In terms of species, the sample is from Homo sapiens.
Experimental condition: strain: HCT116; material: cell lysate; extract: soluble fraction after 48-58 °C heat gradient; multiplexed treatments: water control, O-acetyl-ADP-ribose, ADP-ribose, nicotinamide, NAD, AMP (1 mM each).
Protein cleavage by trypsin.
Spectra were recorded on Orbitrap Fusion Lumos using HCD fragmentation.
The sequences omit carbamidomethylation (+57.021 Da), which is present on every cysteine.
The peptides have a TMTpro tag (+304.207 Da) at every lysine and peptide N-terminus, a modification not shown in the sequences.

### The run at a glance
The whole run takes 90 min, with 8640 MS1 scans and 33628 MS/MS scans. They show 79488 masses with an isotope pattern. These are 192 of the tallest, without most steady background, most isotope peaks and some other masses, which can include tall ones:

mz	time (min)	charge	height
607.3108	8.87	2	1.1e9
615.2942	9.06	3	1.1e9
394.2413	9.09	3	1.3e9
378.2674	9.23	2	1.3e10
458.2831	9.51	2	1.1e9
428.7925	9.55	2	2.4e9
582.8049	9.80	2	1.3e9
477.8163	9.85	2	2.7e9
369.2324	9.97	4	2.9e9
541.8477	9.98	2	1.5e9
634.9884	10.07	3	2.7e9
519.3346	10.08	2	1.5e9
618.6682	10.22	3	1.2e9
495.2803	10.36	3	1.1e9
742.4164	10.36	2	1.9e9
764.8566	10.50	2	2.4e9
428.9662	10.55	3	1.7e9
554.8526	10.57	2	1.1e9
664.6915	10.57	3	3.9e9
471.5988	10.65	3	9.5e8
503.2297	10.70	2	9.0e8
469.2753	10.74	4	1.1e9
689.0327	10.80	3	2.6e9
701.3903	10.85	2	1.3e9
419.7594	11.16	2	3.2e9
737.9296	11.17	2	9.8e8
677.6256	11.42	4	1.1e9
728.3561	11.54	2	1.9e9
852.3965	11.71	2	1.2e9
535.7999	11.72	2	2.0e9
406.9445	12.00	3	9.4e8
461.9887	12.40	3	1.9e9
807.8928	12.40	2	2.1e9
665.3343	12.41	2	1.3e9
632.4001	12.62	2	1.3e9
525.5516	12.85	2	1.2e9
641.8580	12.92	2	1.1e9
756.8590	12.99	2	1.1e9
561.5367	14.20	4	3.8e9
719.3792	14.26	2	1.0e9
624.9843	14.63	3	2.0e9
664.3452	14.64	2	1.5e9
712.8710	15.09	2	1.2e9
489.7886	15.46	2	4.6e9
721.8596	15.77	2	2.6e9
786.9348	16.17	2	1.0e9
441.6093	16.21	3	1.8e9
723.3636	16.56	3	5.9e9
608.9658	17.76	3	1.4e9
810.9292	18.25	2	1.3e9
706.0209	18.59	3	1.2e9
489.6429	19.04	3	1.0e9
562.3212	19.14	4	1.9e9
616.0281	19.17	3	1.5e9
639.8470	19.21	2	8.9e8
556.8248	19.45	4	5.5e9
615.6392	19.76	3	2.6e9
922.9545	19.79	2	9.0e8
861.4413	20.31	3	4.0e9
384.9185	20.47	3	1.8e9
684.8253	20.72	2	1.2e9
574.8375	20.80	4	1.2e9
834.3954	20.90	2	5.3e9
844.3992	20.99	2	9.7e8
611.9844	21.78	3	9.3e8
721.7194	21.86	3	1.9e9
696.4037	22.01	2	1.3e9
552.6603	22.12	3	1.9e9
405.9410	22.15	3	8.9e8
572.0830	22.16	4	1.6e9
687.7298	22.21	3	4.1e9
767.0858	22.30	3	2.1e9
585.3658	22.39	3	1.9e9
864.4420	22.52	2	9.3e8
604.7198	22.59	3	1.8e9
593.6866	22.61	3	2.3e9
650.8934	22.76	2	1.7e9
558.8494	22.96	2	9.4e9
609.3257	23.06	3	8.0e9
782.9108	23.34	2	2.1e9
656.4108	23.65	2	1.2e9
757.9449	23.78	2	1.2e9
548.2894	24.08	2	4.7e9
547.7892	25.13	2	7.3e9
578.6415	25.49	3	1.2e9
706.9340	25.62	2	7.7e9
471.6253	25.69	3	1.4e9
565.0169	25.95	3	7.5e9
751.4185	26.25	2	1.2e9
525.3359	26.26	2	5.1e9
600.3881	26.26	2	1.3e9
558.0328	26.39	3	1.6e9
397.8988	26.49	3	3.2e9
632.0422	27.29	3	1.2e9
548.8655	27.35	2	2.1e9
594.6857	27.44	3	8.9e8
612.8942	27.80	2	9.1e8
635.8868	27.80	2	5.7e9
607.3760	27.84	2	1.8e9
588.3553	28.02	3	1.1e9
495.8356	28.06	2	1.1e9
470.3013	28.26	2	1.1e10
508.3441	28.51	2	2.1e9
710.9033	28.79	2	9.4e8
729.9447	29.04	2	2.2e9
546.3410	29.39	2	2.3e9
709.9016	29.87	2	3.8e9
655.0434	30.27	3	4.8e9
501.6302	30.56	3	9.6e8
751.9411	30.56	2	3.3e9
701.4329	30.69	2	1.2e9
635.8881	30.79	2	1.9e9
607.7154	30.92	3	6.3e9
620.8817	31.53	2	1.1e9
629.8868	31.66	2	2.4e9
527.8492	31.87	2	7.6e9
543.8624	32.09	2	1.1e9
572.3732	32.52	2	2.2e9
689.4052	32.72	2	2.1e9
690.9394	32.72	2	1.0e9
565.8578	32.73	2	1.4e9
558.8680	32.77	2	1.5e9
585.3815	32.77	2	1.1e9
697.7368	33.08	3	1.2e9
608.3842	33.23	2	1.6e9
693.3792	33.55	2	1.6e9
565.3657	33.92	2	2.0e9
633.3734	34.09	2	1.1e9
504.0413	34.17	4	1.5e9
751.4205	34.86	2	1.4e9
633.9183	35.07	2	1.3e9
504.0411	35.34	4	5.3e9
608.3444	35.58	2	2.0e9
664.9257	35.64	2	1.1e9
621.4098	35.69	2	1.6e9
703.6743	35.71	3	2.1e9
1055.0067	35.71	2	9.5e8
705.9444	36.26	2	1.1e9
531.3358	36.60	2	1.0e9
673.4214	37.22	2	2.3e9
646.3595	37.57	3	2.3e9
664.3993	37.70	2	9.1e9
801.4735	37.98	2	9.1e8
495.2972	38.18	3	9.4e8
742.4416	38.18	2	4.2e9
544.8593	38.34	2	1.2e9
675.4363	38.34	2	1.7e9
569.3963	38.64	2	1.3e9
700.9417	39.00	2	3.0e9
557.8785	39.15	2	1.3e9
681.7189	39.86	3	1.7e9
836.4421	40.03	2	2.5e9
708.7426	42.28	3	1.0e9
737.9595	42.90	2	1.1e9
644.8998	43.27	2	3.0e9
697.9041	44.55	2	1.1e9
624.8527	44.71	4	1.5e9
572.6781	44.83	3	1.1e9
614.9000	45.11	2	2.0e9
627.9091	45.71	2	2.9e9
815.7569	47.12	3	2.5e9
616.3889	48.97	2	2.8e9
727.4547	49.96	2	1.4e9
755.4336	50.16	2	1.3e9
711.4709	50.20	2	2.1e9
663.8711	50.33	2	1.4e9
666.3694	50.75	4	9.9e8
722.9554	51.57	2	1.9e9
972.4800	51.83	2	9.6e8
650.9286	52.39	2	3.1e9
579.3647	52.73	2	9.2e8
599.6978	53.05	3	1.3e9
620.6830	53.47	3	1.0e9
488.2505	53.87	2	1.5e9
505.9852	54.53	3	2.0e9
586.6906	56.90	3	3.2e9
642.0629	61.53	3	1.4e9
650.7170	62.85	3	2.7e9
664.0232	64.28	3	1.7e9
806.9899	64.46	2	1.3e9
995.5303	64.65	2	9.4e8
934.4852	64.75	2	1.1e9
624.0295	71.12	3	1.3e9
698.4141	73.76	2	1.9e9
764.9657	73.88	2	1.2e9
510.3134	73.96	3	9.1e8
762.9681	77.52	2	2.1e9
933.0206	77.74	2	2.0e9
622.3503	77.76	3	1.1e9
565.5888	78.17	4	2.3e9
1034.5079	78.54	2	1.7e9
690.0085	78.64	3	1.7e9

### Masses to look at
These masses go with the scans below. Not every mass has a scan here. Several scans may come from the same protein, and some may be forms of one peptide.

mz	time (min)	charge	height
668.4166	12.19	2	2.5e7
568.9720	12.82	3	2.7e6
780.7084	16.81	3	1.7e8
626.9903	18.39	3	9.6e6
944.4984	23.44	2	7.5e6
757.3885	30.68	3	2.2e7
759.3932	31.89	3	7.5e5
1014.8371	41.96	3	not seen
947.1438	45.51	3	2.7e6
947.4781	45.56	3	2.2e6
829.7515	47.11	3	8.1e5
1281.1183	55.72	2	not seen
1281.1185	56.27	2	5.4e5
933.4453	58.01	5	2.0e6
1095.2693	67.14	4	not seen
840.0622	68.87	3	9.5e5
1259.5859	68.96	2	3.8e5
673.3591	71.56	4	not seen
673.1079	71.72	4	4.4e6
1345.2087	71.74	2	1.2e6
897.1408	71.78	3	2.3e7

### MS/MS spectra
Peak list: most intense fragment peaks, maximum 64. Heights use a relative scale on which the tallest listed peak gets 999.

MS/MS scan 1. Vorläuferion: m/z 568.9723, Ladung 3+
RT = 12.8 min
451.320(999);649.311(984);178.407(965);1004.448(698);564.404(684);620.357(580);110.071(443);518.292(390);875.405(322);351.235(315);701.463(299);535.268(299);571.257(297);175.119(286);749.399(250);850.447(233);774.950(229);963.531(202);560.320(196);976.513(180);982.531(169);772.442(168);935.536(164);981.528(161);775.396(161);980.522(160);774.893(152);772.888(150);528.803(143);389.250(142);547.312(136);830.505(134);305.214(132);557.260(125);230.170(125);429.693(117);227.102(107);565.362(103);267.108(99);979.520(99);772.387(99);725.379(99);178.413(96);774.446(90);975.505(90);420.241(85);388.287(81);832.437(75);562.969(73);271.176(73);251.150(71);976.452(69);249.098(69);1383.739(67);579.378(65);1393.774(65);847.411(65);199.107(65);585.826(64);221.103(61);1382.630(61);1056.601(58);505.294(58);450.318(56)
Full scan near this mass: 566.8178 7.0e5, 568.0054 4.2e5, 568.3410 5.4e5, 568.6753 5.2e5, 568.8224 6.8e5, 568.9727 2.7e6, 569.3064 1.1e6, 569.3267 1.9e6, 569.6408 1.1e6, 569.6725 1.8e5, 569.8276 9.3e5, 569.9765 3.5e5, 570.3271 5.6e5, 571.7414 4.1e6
Ions assigned:
451.32 → y1 +K
564.40 → y2 +L
701.46 → y3 +H
351.24 → y3 2+
830.51 → y4 +E
1056.60 → y6 +PE
528.80 → y6 2+
585.83 → y7 2+ +N
420.24 → b1 +N(deam)
535.27 → b2 +D
649.31 → b3 +N
875.41 → b5 +PE
1004.45 → b6 +E
571.26 → b7 2+ +H
847.41 → a5
976.45 → a6
562.97 → precursor-H2O 3+
199.11 → internal PE-CO
227.10 → internal PE
249.10 → internal EH-H2O
251.15 → internal HL
267.11 → internal EH
110.07 → H immonium
305.21 → intact tag
Candidate sequences: {"N(deam)DNPEEHLK": "confident"}

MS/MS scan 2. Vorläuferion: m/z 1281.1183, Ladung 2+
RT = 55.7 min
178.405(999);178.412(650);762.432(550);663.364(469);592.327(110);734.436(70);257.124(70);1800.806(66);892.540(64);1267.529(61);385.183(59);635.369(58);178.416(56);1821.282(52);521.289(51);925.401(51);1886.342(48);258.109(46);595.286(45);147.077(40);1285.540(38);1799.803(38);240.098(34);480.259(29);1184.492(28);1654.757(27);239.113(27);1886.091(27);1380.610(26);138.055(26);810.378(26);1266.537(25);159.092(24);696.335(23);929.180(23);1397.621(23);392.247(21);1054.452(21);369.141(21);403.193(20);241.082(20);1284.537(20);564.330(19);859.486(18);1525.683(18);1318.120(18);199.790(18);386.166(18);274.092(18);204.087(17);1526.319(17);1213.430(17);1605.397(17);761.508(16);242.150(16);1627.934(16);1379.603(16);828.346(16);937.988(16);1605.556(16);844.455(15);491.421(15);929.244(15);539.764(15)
Ions assigned:
147.08 → y1 +Q
403.19 → y3 +QQ
1799.80 → y15
392.25 → b1 +S
521.29 → b2 +E
592.33 → b3 +A
663.36 → b4 +A
762.43 → b5 +V
859.49 → b6 +P
257.12 → y2-H2O
258.11 → y2-NH3
385.18 → y3-H2O
386.17 → y3-NH3
564.33 → a3
635.37 → a4
734.44 → a5
242.15 → internal AAV
480.26 → internal VPPW
595.29 → internal PPWVD
696.34 → internal PPWVDT
159.09 → W immonium
1800.81 → y15 M+1
Candidate sequences: {"SEAAVPPWVDTNDEETIQQQ": "fairly confident"}

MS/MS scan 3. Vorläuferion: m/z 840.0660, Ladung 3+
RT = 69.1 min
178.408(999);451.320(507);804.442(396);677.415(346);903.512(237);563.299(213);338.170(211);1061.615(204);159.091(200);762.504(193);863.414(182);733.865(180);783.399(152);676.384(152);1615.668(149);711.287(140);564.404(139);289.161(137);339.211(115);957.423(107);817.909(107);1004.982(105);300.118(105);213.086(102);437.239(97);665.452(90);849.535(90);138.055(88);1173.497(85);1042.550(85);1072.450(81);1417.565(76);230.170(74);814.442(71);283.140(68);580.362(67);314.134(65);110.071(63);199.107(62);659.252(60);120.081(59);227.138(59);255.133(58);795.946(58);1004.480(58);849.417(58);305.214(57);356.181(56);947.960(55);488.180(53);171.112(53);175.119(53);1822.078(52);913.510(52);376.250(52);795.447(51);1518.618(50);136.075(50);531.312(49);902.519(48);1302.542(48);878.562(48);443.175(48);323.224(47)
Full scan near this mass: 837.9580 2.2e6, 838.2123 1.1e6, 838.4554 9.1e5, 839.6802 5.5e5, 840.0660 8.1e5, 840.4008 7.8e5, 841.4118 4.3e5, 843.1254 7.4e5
Ions assigned:
175.12 → y1 +R
289.16 → y3 +GG
711.29 → y6 +CFD
957.42 → y8 +FV
1072.45 → y9 +D
1173.50 → y10 +T
1302.54 → y11 +E
1417.57 → y12 +D
1518.62 → y13 +T
1615.67 → y14 +P
563.30 → b2 +EE
676.38 → b3 +L
804.44 → b4 +Q
903.51 → b5 +V
314.13 → internal PTD
443.18 → internal PTDE
659.25 → internal PTDETD
120.08 → F immonium
305.21 → intact tag
Candidate sequences: {"EELQVPTDETDFVCFDGGR": "confident"}

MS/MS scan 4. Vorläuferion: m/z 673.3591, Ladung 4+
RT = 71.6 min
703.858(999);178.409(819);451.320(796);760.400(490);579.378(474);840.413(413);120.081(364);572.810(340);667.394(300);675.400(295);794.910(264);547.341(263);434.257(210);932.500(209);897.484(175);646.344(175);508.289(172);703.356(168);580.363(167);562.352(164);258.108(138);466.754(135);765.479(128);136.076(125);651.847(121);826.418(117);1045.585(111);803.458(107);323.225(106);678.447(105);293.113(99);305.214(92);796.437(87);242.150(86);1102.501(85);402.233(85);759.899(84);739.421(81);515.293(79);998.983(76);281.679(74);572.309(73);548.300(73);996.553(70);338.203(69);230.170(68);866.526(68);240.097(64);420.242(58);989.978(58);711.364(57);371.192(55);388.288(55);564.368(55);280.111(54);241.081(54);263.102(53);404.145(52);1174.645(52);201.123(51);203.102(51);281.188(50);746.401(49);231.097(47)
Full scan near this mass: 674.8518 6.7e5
Ions assigned:
451.32 → y1 +K
580.36 → y2 +E
667.39 → y3 +S
796.44 → y4 +E
897.48 → y5 +T
996.55 → y6 +V
434.26 → b1 +E
547.34 → b2 +L
675.40 → b3 +Q
803.46 → b4 +Q
932.50 → b5 +E
1045.59 → b6 +L
562.35 → y2-H2O
281.68 → y2-H2O 2+
371.19 → internal QEL
136.08 → Y immonium
305.21 → intact tag
Candidate sequences: {"ELQQELQEYEVVTESEK isolated at M+1": "confident"}

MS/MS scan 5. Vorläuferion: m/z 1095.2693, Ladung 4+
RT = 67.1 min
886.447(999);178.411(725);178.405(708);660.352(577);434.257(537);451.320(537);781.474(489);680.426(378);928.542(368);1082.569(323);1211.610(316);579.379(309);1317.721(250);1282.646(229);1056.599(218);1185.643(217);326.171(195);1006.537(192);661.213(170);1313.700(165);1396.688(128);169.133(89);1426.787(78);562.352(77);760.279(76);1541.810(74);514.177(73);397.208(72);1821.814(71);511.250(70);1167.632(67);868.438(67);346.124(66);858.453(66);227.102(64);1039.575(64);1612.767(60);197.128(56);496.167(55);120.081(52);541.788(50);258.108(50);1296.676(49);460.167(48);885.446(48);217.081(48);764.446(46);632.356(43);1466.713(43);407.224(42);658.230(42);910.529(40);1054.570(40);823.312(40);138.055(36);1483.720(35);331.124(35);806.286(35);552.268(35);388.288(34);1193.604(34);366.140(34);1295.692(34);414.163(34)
Ions assigned:
451.32 → y1 +K
579.38 → y2 +Q
680.43 → y3 +T
781.47 → y4 +T
928.54 → y5 +F
1056.60 → y6 +Q
1185.64 → y7 +E
1313.70 → y8 +Q
1426.79 → y9 +L
1541.81 → y10 +D
434.26 → b1 +E
660.35 → b3 +PE
886.45 → b5 +PE
1082.57 → b7 +PV
1211.61 → b8 +E
1282.65 → b9 +A
1396.69 → b10 +N
1483.72 → b11 +S
1612.77 → b12 +E
562.35 → y2-NH3
764.45 → y4-NH3
910.53 → y5-H2O
1039.58 → y6-NH3
1167.63 → y7-H2O
1295.69 → y8-H2O
1296.68 → y8-NH3
868.44 → b5-H2O
1193.60 → b8-H2O
632.36 → a3
858.45 → a5
1054.57 → a7
169.13 → internal PV-CO
197.13 → internal PV
217.08 → internal SE
227.10 → internal PE
258.11 → internal QE
326.17 → internal EPV
331.12 → internal NSE
346.12 → internal SEE
397.21 → internal PVEA
460.17 → internal NSEE
511.25 → internal PVEAN
552.27 → internal PEPVE
120.08 → F immonium
Candidate sequences: {"EPEPEPVEANSEESDSVFSENTEDLQEQFTTQK": "confident"}

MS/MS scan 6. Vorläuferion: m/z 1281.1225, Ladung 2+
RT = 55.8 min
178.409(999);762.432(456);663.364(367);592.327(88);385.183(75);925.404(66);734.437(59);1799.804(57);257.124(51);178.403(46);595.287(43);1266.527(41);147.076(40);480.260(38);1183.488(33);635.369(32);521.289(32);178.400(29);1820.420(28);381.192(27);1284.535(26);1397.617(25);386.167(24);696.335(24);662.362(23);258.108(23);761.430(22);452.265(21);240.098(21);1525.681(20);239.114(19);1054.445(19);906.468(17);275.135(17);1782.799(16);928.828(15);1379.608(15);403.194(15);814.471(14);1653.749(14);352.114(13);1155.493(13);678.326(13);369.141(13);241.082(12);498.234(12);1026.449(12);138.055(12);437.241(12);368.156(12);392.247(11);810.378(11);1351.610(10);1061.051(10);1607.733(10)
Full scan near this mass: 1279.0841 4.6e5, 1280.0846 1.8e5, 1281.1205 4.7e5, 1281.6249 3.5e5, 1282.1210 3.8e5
The same precursor as scan 2 and at about the same time. Recurring here: scan 2's b1, b2, b3, b4, b5, y1, y3 and y15.
Ions assigned:
147.08 → y1 +Q
275.14 → y2 +Q
403.19 → y3 +Q
1799.80 → y15
392.25 → b1 +S
521.29 → b2 +E
592.33 → b3 +A
663.36 → b4 +A
762.43 → b5 +V
257.12 → y2-H2O
258.11 → y2-NH3
385.18 → y3-H2O
386.17 → y3-NH3
635.37 → a4
734.44 → a5
381.19 → internal PPW
480.26 → internal VPPW
498.23 → internal PWVD
595.29 → internal PPWVD
696.34 → internal PPWVDT
Candidate sequences: {"SEAAVPPWVDTNDEETIQQQ": "fairly confident"}

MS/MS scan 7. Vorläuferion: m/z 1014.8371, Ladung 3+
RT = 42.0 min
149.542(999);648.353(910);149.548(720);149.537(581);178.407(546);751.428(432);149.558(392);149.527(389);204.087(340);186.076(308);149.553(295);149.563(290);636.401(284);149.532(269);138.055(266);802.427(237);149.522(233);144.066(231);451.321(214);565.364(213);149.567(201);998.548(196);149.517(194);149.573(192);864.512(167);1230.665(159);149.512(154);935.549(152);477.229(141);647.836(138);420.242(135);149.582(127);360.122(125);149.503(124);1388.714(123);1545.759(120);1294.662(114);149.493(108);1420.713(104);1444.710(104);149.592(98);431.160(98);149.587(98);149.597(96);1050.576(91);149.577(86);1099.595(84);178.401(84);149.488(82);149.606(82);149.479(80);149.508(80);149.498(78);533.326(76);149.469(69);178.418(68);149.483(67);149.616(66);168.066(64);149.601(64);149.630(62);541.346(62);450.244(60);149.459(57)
Ions assigned: -
Candidate sequences: not identified

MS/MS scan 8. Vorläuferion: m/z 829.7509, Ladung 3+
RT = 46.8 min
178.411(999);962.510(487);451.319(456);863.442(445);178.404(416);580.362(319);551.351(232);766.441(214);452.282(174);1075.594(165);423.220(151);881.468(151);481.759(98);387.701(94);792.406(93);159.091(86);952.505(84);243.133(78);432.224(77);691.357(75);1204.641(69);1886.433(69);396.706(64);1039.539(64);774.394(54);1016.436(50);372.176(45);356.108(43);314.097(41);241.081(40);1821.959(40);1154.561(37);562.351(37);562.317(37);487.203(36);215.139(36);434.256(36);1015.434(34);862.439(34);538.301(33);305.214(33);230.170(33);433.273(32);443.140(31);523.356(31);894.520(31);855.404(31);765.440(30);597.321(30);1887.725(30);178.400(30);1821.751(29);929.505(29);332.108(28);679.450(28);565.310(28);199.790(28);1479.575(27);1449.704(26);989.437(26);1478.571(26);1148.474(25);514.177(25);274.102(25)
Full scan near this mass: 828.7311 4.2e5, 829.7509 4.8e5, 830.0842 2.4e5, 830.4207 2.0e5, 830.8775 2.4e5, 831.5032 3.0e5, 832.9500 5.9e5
Ions assigned:
451.32 → y1 +K
580.36 → y2 +E
766.44 → y3 +W
881.47 → y4 +D
952.51 → y5 +A
1039.54 → y6 +S
1154.56 → y7 +D
433.27 → b1 +Q
562.32 → b2 +E
691.36 → b3 +E
792.41 → b4 +T
863.44 → b5 +A
962.51 → b6 +V
1075.59 → b7 +L
1204.64 → b8 +E
562.35 → y2-H2O
774.39 → b4-H2O
215.14 → internal LE-CO
243.13 → internal LE
274.10 → internal DSA
314.10 → internal EDS-H2O
332.11 → internal EDS
372.18 → internal LEE
487.20 → internal LEED
159.09 → W immonium
305.21 → intact tag
Candidate sequences: {"QEETAVLEEDSADWEK": "confident"}

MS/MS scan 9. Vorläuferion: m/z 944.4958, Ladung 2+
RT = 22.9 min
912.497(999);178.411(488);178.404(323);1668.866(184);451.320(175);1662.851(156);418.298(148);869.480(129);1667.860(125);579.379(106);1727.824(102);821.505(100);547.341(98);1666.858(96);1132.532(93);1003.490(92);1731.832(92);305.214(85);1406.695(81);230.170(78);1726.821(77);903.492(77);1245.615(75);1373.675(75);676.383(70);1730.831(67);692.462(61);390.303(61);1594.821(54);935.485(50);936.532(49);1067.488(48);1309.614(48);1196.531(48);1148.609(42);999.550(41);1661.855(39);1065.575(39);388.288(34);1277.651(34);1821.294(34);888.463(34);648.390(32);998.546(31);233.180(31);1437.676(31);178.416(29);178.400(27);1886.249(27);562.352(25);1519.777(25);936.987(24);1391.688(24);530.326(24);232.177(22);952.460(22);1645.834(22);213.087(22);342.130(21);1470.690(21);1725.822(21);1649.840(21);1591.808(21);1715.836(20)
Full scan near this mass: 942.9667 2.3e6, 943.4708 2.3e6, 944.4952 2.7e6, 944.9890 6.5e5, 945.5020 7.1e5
Ions assigned:
451.32 → y1 +K
579.38 → y2 +Q
692.46 → y3 +L
821.51 → y4 +E
936.53 → y5 +D
1065.58 → y6 +E
1470.69 → y9 +EEM(ox)
418.30 → b1 +I
547.34 → b2 +E
676.38 → b3 +E
952.46 → b5 +M(ox)E
1067.49 → b6 +D
1196.53 → b7 +E
1309.61 → b8 +L
1437.68 → b9 +Q
562.35 → y2-NH3
1148.61 → y7-CH4SO
1277.65 → y8-CH4SO
1406.70 → y9-CH4SO
888.46 → b5-CH4SO
1003.49 → b6-CH4SO
1132.53 → b7-CH4SO
1245.62 → b8-CH4SO
1373.68 → b9-CH4SO
390.30 → a1
648.39 → a3
912.50 → precursor-CH4SO 2+
935.49 → precursor-H2O 2+
305.21 → intact tag
Candidate sequences: {"IEEM(ox)EDELQK": "confident"}

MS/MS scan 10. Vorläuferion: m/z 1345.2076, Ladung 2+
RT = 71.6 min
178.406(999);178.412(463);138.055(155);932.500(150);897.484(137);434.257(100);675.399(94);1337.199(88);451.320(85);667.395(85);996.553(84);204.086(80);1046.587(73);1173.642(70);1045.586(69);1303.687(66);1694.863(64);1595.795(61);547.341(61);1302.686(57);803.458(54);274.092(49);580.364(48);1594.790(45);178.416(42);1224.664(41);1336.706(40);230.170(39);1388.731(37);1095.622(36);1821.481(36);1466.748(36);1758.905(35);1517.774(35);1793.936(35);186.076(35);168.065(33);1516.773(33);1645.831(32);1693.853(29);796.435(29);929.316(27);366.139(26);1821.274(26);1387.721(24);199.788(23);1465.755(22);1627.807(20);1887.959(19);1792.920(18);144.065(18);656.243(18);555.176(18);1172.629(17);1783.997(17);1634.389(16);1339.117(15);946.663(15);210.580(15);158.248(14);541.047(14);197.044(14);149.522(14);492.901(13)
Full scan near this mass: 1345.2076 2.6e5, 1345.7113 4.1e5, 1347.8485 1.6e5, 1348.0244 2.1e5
Ions assigned:
451.32 → y1 +K
580.36 → y2 +E
667.40 → y3 +S
796.44 → y4 +E
897.48 → y5 +T
996.55 → y6 +V
1095.62 → y7 +V
1224.66 → y8 +E
1387.72 → y9 +Y
1516.77 → y10 +E
434.26 → b1 +E
547.34 → b2 +L
675.40 → b3 +Q
803.46 → b4 +Q
932.50 → b5 +E
1045.59 → b6 +L
1173.64 → b7 +Q
1302.69 → b8 +E
1465.76 → b9 +Y
1594.79 → b10 +E
1693.85 → b11 +V
1792.92 → b12 +V
1627.81 → y11-NH3
1046.59 → b6 M+1
1303.69 → b8 M+1
1388.73 → y9 M+1
1466.75 → b9 M+1
1517.77 → y10 M+1
1595.80 → b10 M+1
1793.94 → b12 M+1
Candidate sequences: {"ELQQELQEYEVVTESEK": "confident"}

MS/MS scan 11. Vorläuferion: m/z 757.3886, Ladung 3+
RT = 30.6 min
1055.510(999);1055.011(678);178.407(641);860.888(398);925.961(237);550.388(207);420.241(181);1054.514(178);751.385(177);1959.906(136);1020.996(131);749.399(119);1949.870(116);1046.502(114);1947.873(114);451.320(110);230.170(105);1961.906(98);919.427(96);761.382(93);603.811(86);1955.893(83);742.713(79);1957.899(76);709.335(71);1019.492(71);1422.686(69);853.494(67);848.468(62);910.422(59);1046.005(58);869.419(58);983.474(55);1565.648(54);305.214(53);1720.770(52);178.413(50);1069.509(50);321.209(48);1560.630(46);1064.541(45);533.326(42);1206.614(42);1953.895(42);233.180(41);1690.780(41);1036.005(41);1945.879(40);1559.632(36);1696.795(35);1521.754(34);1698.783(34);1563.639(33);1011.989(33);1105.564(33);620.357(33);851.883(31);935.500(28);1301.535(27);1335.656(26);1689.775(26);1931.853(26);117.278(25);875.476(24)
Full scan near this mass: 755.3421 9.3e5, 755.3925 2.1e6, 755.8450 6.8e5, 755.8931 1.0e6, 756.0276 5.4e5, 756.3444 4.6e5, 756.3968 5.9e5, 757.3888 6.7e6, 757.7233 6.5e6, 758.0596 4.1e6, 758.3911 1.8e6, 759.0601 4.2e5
Ions assigned:
451.32 → y1 +K
550.39 → y2 +V
853.49 → y5 +STD
1105.56 → y7 +TE(na)
1206.61 → y8 +T
603.81 → y8 2+
1335.66 → y9 +E
1422.69 → y10 +S
1521.75 → y11 +V
761.38 → y11 2+
869.42 → y13 2+ +SE
925.96 → y14 2+ +L
420.24 → b1 +D
533.33 → b2 +L
620.36 → b3 +S
749.40 → b4 +E
848.47 → b5 +V
935.50 → b6 +S
1064.54 → b7 +E
1720.77 → b13
751.39 → precursor-H2O 3+
305.21 → intact tag
Candidate sequences: {"DLSEVSETTESTDVK and a sodium ion in place of a proton (+21.982 Da), position not fixed by the fragments": "fairly confident"}

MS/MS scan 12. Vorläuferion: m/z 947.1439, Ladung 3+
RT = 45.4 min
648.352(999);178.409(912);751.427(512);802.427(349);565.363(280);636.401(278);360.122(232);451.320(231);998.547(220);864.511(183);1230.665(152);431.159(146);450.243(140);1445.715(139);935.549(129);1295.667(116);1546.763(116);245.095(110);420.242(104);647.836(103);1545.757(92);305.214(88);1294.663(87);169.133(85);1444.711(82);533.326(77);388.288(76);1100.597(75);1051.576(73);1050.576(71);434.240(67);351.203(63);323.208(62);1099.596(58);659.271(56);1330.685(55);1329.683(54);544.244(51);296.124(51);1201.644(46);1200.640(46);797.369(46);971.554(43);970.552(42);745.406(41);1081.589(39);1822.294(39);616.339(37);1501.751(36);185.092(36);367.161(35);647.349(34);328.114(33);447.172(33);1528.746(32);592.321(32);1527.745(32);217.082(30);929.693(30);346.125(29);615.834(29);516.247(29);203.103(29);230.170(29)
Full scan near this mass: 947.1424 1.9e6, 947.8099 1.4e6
Ions assigned:
451.32 → y1 +K
565.36 → y2 +N
636.40 → y3 +A
751.43 → y4 +D
864.51 → y5 +I
935.55 → y6 +A
1050.58 → y7 +D
1294.66 → y9 +PM(ox)
647.84 → y9 2+
420.24 → b1 +D
533.33 → b2 +L
648.35 → b3 +D
745.41 → b4 +P
802.43 → b5 +G
998.55 → b7 +PV
1099.60 → b8 +T
1200.64 → b9 +T
1329.68 → b10 +E
1444.71 → b11 +D
1545.76 → b12 +T
1230.67 → y9-CH4SO
615.83 → y9-CH4SO 2+
1081.59 → b8-H2O
1527.75 → b12-H2O
970.55 → a7
185.09 → internal TT-H2O
203.10 → internal TT
217.08 → internal DT
245.10 → internal PM(ox)
328.11 → internal TED-H2O
346.13 → internal TED
351.20 → internal PGPV
360.12 → internal PM(ox)D
367.16 → internal DPGP
431.16 → internal PM(ox)DA
447.17 → internal TTED
544.24 → internal PM(ox)DAI
659.27 → internal PM(ox)DAID
305.21 → intact tag
616.34 → y9-CH4SO 2+ M+1
971.55 → a7 M+1
1051.58 → y7 M+1
1100.60 → b8 M+1
1201.64 → b9 M+1
1295.67 → y9 M+1
1330.69 → b10 M+1
1445.72 → b11 M+1
1528.75 → b12-H2O M+1
1546.76 → b12 M+1
Candidate sequences: {"DLDPGPVTTEDTPM(ox)DAIDANK": "confident"}

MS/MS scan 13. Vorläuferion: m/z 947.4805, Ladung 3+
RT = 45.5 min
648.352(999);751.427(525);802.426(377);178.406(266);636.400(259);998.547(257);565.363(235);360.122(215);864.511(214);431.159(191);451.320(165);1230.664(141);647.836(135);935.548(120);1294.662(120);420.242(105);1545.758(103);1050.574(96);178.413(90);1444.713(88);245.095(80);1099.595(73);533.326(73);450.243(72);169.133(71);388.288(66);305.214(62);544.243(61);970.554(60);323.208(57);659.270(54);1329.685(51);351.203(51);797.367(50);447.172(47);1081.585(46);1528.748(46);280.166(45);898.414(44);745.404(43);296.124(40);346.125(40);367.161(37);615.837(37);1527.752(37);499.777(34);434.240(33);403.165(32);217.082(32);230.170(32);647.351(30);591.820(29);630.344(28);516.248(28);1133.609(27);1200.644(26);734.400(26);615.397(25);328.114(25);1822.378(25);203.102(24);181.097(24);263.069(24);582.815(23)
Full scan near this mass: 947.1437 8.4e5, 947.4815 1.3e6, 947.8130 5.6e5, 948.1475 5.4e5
Ions assigned:
451.32 → y1 +K
565.36 → y2 +N
636.40 → y3 +A
751.43 → y4 +D
864.51 → y5 +I
935.55 → y6 +A
1050.57 → y7 +D
1294.66 → y9 +PM(ox)
647.84 → y9 2+
420.24 → b1 +D
533.33 → b2 +L
648.35 → b3 +D
745.40 → b4 +P
802.43 → b5 +G
998.55 → b7 +PV
1099.60 → b8 +T
1200.64 → b9 +T
1329.69 → b10 +E
1444.71 → b11 +D
1545.76 → b12 +T
734.40 → y4-NH3
1133.61 → y8-CH4SO
1230.66 → y9-CH4SO
615.84 → y9-CH4SO 2+
630.34 → b3-H2O
1081.59 → b8-H2O
1527.75 → b12-H2O
970.55 → a7
203.10 → internal TT
217.08 → internal DT
245.10 → internal PM(ox)
263.07 → internal M(ox)D
328.11 → internal TED-H2O
346.13 → internal TED
351.20 → internal PGPV
360.12 → internal PM(ox)D
367.16 → internal DPGP
431.16 → internal PM(ox)DA
447.17 → internal TTED
544.24 → internal PM(ox)DAI
659.27 → internal PM(ox)DAID
305.21 → intact tag
1528.75 → b12-H2O M+1
Candidate sequences: {"DLDPGPVTTEDTPM(ox)DAIDANK isolated at M+1": "confident"}

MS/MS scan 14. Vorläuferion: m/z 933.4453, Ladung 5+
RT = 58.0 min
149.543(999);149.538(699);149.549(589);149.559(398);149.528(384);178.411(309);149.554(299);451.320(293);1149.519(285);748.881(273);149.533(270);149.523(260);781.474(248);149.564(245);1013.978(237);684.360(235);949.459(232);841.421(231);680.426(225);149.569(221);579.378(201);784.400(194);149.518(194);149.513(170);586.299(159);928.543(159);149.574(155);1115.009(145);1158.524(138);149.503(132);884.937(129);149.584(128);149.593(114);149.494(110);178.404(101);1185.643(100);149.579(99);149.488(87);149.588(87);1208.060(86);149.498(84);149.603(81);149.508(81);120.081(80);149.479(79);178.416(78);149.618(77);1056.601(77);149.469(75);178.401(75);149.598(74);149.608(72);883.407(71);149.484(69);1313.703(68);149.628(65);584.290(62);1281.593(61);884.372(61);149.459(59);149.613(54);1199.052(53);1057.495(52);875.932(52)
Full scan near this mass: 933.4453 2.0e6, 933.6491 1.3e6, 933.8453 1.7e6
Compared with scan 5, this peptide measures about 285.14 Da heavier. Recurring here: that scan's y1, y2, y3, y4, y5, y6, y7 and y8.
Ions assigned:
451.32 → y1 +K
579.38 → y2 +Q
680.43 → y3 +T
781.47 → y4 +T
928.54 → y5 +F
1056.60 → y6 +Q
1185.64 → y7 +E
1313.70 → y8 +Q
586.30 → b7 2+
684.36 → b9 2+ +PV
748.88 → b10 2+ +E
784.40 → b11 2+ +A
841.42 → b12 2+ +N
884.94 → b13 2+ +S
949.46 → b14 2+ +E
1013.98 → b15 2+ +E
1057.50 → b16 2+ +S
1115.01 → b17 2+ +D
1158.52 → b18 2+ +S
1208.06 → b19 2+ +V
1281.59 → b20 2+ +F
875.93 → b13-H2O 2+
1149.52 → b18-H2O 2+
1199.05 → b19-H2O 2+
120.08 → F immonium
Candidate sequences: {"EREPEPEPVEANSEESDSVFSENTEDLQEQFTTQK": "confident"}

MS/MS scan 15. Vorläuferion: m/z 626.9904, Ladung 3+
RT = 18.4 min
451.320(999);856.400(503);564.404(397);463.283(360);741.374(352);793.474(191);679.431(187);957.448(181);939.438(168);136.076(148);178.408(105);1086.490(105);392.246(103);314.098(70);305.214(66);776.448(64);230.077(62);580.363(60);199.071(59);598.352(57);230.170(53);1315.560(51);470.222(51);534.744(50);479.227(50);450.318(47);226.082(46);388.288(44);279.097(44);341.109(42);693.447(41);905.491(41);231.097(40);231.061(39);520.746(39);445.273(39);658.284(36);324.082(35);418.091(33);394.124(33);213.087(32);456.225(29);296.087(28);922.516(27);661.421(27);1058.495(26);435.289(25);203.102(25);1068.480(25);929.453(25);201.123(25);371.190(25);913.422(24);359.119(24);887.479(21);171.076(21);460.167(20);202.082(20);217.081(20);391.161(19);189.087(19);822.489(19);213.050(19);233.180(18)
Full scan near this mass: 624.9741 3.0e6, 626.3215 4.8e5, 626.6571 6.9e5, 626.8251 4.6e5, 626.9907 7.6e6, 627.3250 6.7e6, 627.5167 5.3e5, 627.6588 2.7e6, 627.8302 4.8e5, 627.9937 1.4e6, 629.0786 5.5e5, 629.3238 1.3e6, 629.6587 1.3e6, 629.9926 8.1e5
Ions assigned:
451.32 → y1 +K
564.40 → y2 +L
679.43 → y3 +D
793.47 → y4 +N
922.52 → y5 +E
392.25 → b1 +S
463.28 → b2 +A
741.37 → b4 +YD
856.40 → b5 +D
957.45 → b6 +T
1086.49 → b7 +E
1315.56 → b9 +ND
661.42 → y3-H2O
776.45 → y4-NH3
905.49 → y5-NH3
445.27 → b2-H2O
939.44 → b6-H2O
1068.48 → b7-H2O
435.29 → a2
598.35 → a3
929.45 → a6
1058.50 → a7
189.09 → internal DT-CO
199.07 → internal DT-H2O
202.08 → internal ND-CO
203.10 → internal TE-CO
213.09 → internal TE-H2O
217.08 → internal DT
230.08 → internal ND
231.06 → internal DD
231.10 → internal TE
279.10 → internal YD
341.11 → internal END-H2O
359.12 → internal END
394.12 → internal YDD
460.17 → internal DTEN
136.08 → Y immonium
305.21 → intact tag
Candidate sequences: {"SAYDDTENDLK": "confident"}

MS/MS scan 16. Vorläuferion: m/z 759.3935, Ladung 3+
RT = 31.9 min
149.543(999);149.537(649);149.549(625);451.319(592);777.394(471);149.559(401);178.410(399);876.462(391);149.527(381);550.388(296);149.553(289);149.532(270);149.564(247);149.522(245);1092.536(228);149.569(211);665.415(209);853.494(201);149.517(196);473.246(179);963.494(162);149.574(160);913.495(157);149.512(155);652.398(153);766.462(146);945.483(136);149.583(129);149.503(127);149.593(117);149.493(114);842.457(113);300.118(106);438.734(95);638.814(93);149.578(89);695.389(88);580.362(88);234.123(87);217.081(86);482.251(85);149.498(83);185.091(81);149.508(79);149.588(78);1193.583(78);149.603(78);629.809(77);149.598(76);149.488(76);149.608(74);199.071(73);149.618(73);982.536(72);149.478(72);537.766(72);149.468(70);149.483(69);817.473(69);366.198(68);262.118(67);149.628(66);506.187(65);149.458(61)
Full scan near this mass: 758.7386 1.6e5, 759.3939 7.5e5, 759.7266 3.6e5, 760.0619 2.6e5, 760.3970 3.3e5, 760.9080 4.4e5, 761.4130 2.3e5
Compared with scan 11, this peptide measures about 6.01 Da heavier. Shared peaks include that scan's y1, y2 and y5.
Ions assigned:
451.32 → y1 +K
550.39 → y2 +V
665.42 → y3 +D
766.46 → y4 +T
853.49 → y5 +S
982.54 → y6 +E
777.39 → b4
876.46 → b5 +V
963.49 → b6 +S
1092.54 → b7 +E
1193.58 → b8 +T
945.48 → b6-H2O
Candidate sequences: {"DLS(fo)EVSETTESTDVK": "fairly confident"}

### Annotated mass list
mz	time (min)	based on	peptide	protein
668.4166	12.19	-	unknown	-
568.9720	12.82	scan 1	N(deam)DNPEEHLK	MIA3
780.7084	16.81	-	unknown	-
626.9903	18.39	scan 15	SAYDDTENDLK	MIA3
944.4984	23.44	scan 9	IEEM(ox)EDELQK	MIA3
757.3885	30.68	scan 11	DLSEVSETTESTDVK with a sodium ion in place of a proton (+21.982 Da) (unlocalised)	NAA10
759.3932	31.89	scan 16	DLS(fo)EVSETTESTDVK	NAA10
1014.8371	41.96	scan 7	unknown	-
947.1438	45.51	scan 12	DLDPGPVTTEDTPM(ox)DAIDANK	MIA3
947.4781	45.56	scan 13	DLDPGPVTTEDTPM(ox)DAIDANK isolated at M+1	MIA3
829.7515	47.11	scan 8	QEETAVLEEDSADWEK	SYAP1
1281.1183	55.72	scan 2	SEAAVPPWVDTNDEETIQQQ	SYAP1
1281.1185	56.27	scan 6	SEAAVPPWVDTNDEETIQQQ	SYAP1
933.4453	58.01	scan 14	EREPEPEPVEANSEESDSVFSENTEDLQEQFTTQK	MIA3
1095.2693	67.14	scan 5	EPEPEPVEANSEESDSVFSENTEDLQEQFTTQK	MIA3
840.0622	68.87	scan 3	EELQVPTDETDFVCFDGGR	MIA3
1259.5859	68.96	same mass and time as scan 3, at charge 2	EELQVPTDETDFVCFDGGR	MIA3
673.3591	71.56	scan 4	ELQQELQEYEVVTESEK isolated at M+1	SYAP1
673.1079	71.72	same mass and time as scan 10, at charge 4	ELQQELQEYEVVTESEK	SYAP1
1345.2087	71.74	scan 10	ELQQELQEYEVVTESEK	SYAP1
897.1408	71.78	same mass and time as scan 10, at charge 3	ELQQELQEYEVVTESEK	SYAP1

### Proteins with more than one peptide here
- Scans 1, 3, 5, 9, 12, 13, 14 and 15: 7 peptides of Transport and Golgi organization protein 1 homolog (MIA3, Q5JRA6). These scans cover residues 111-129, 174-208, 519-529, 855-863, 1107-1127 and 1573-1582 of its 1907 residues.
- Scans 2, 4, 6, 8 and 10: 3 peptides of Synapse-associated protein 1 (SYAP1, Q96A49). These scans cover residues 120-139 and 303-335 of its 352 residues.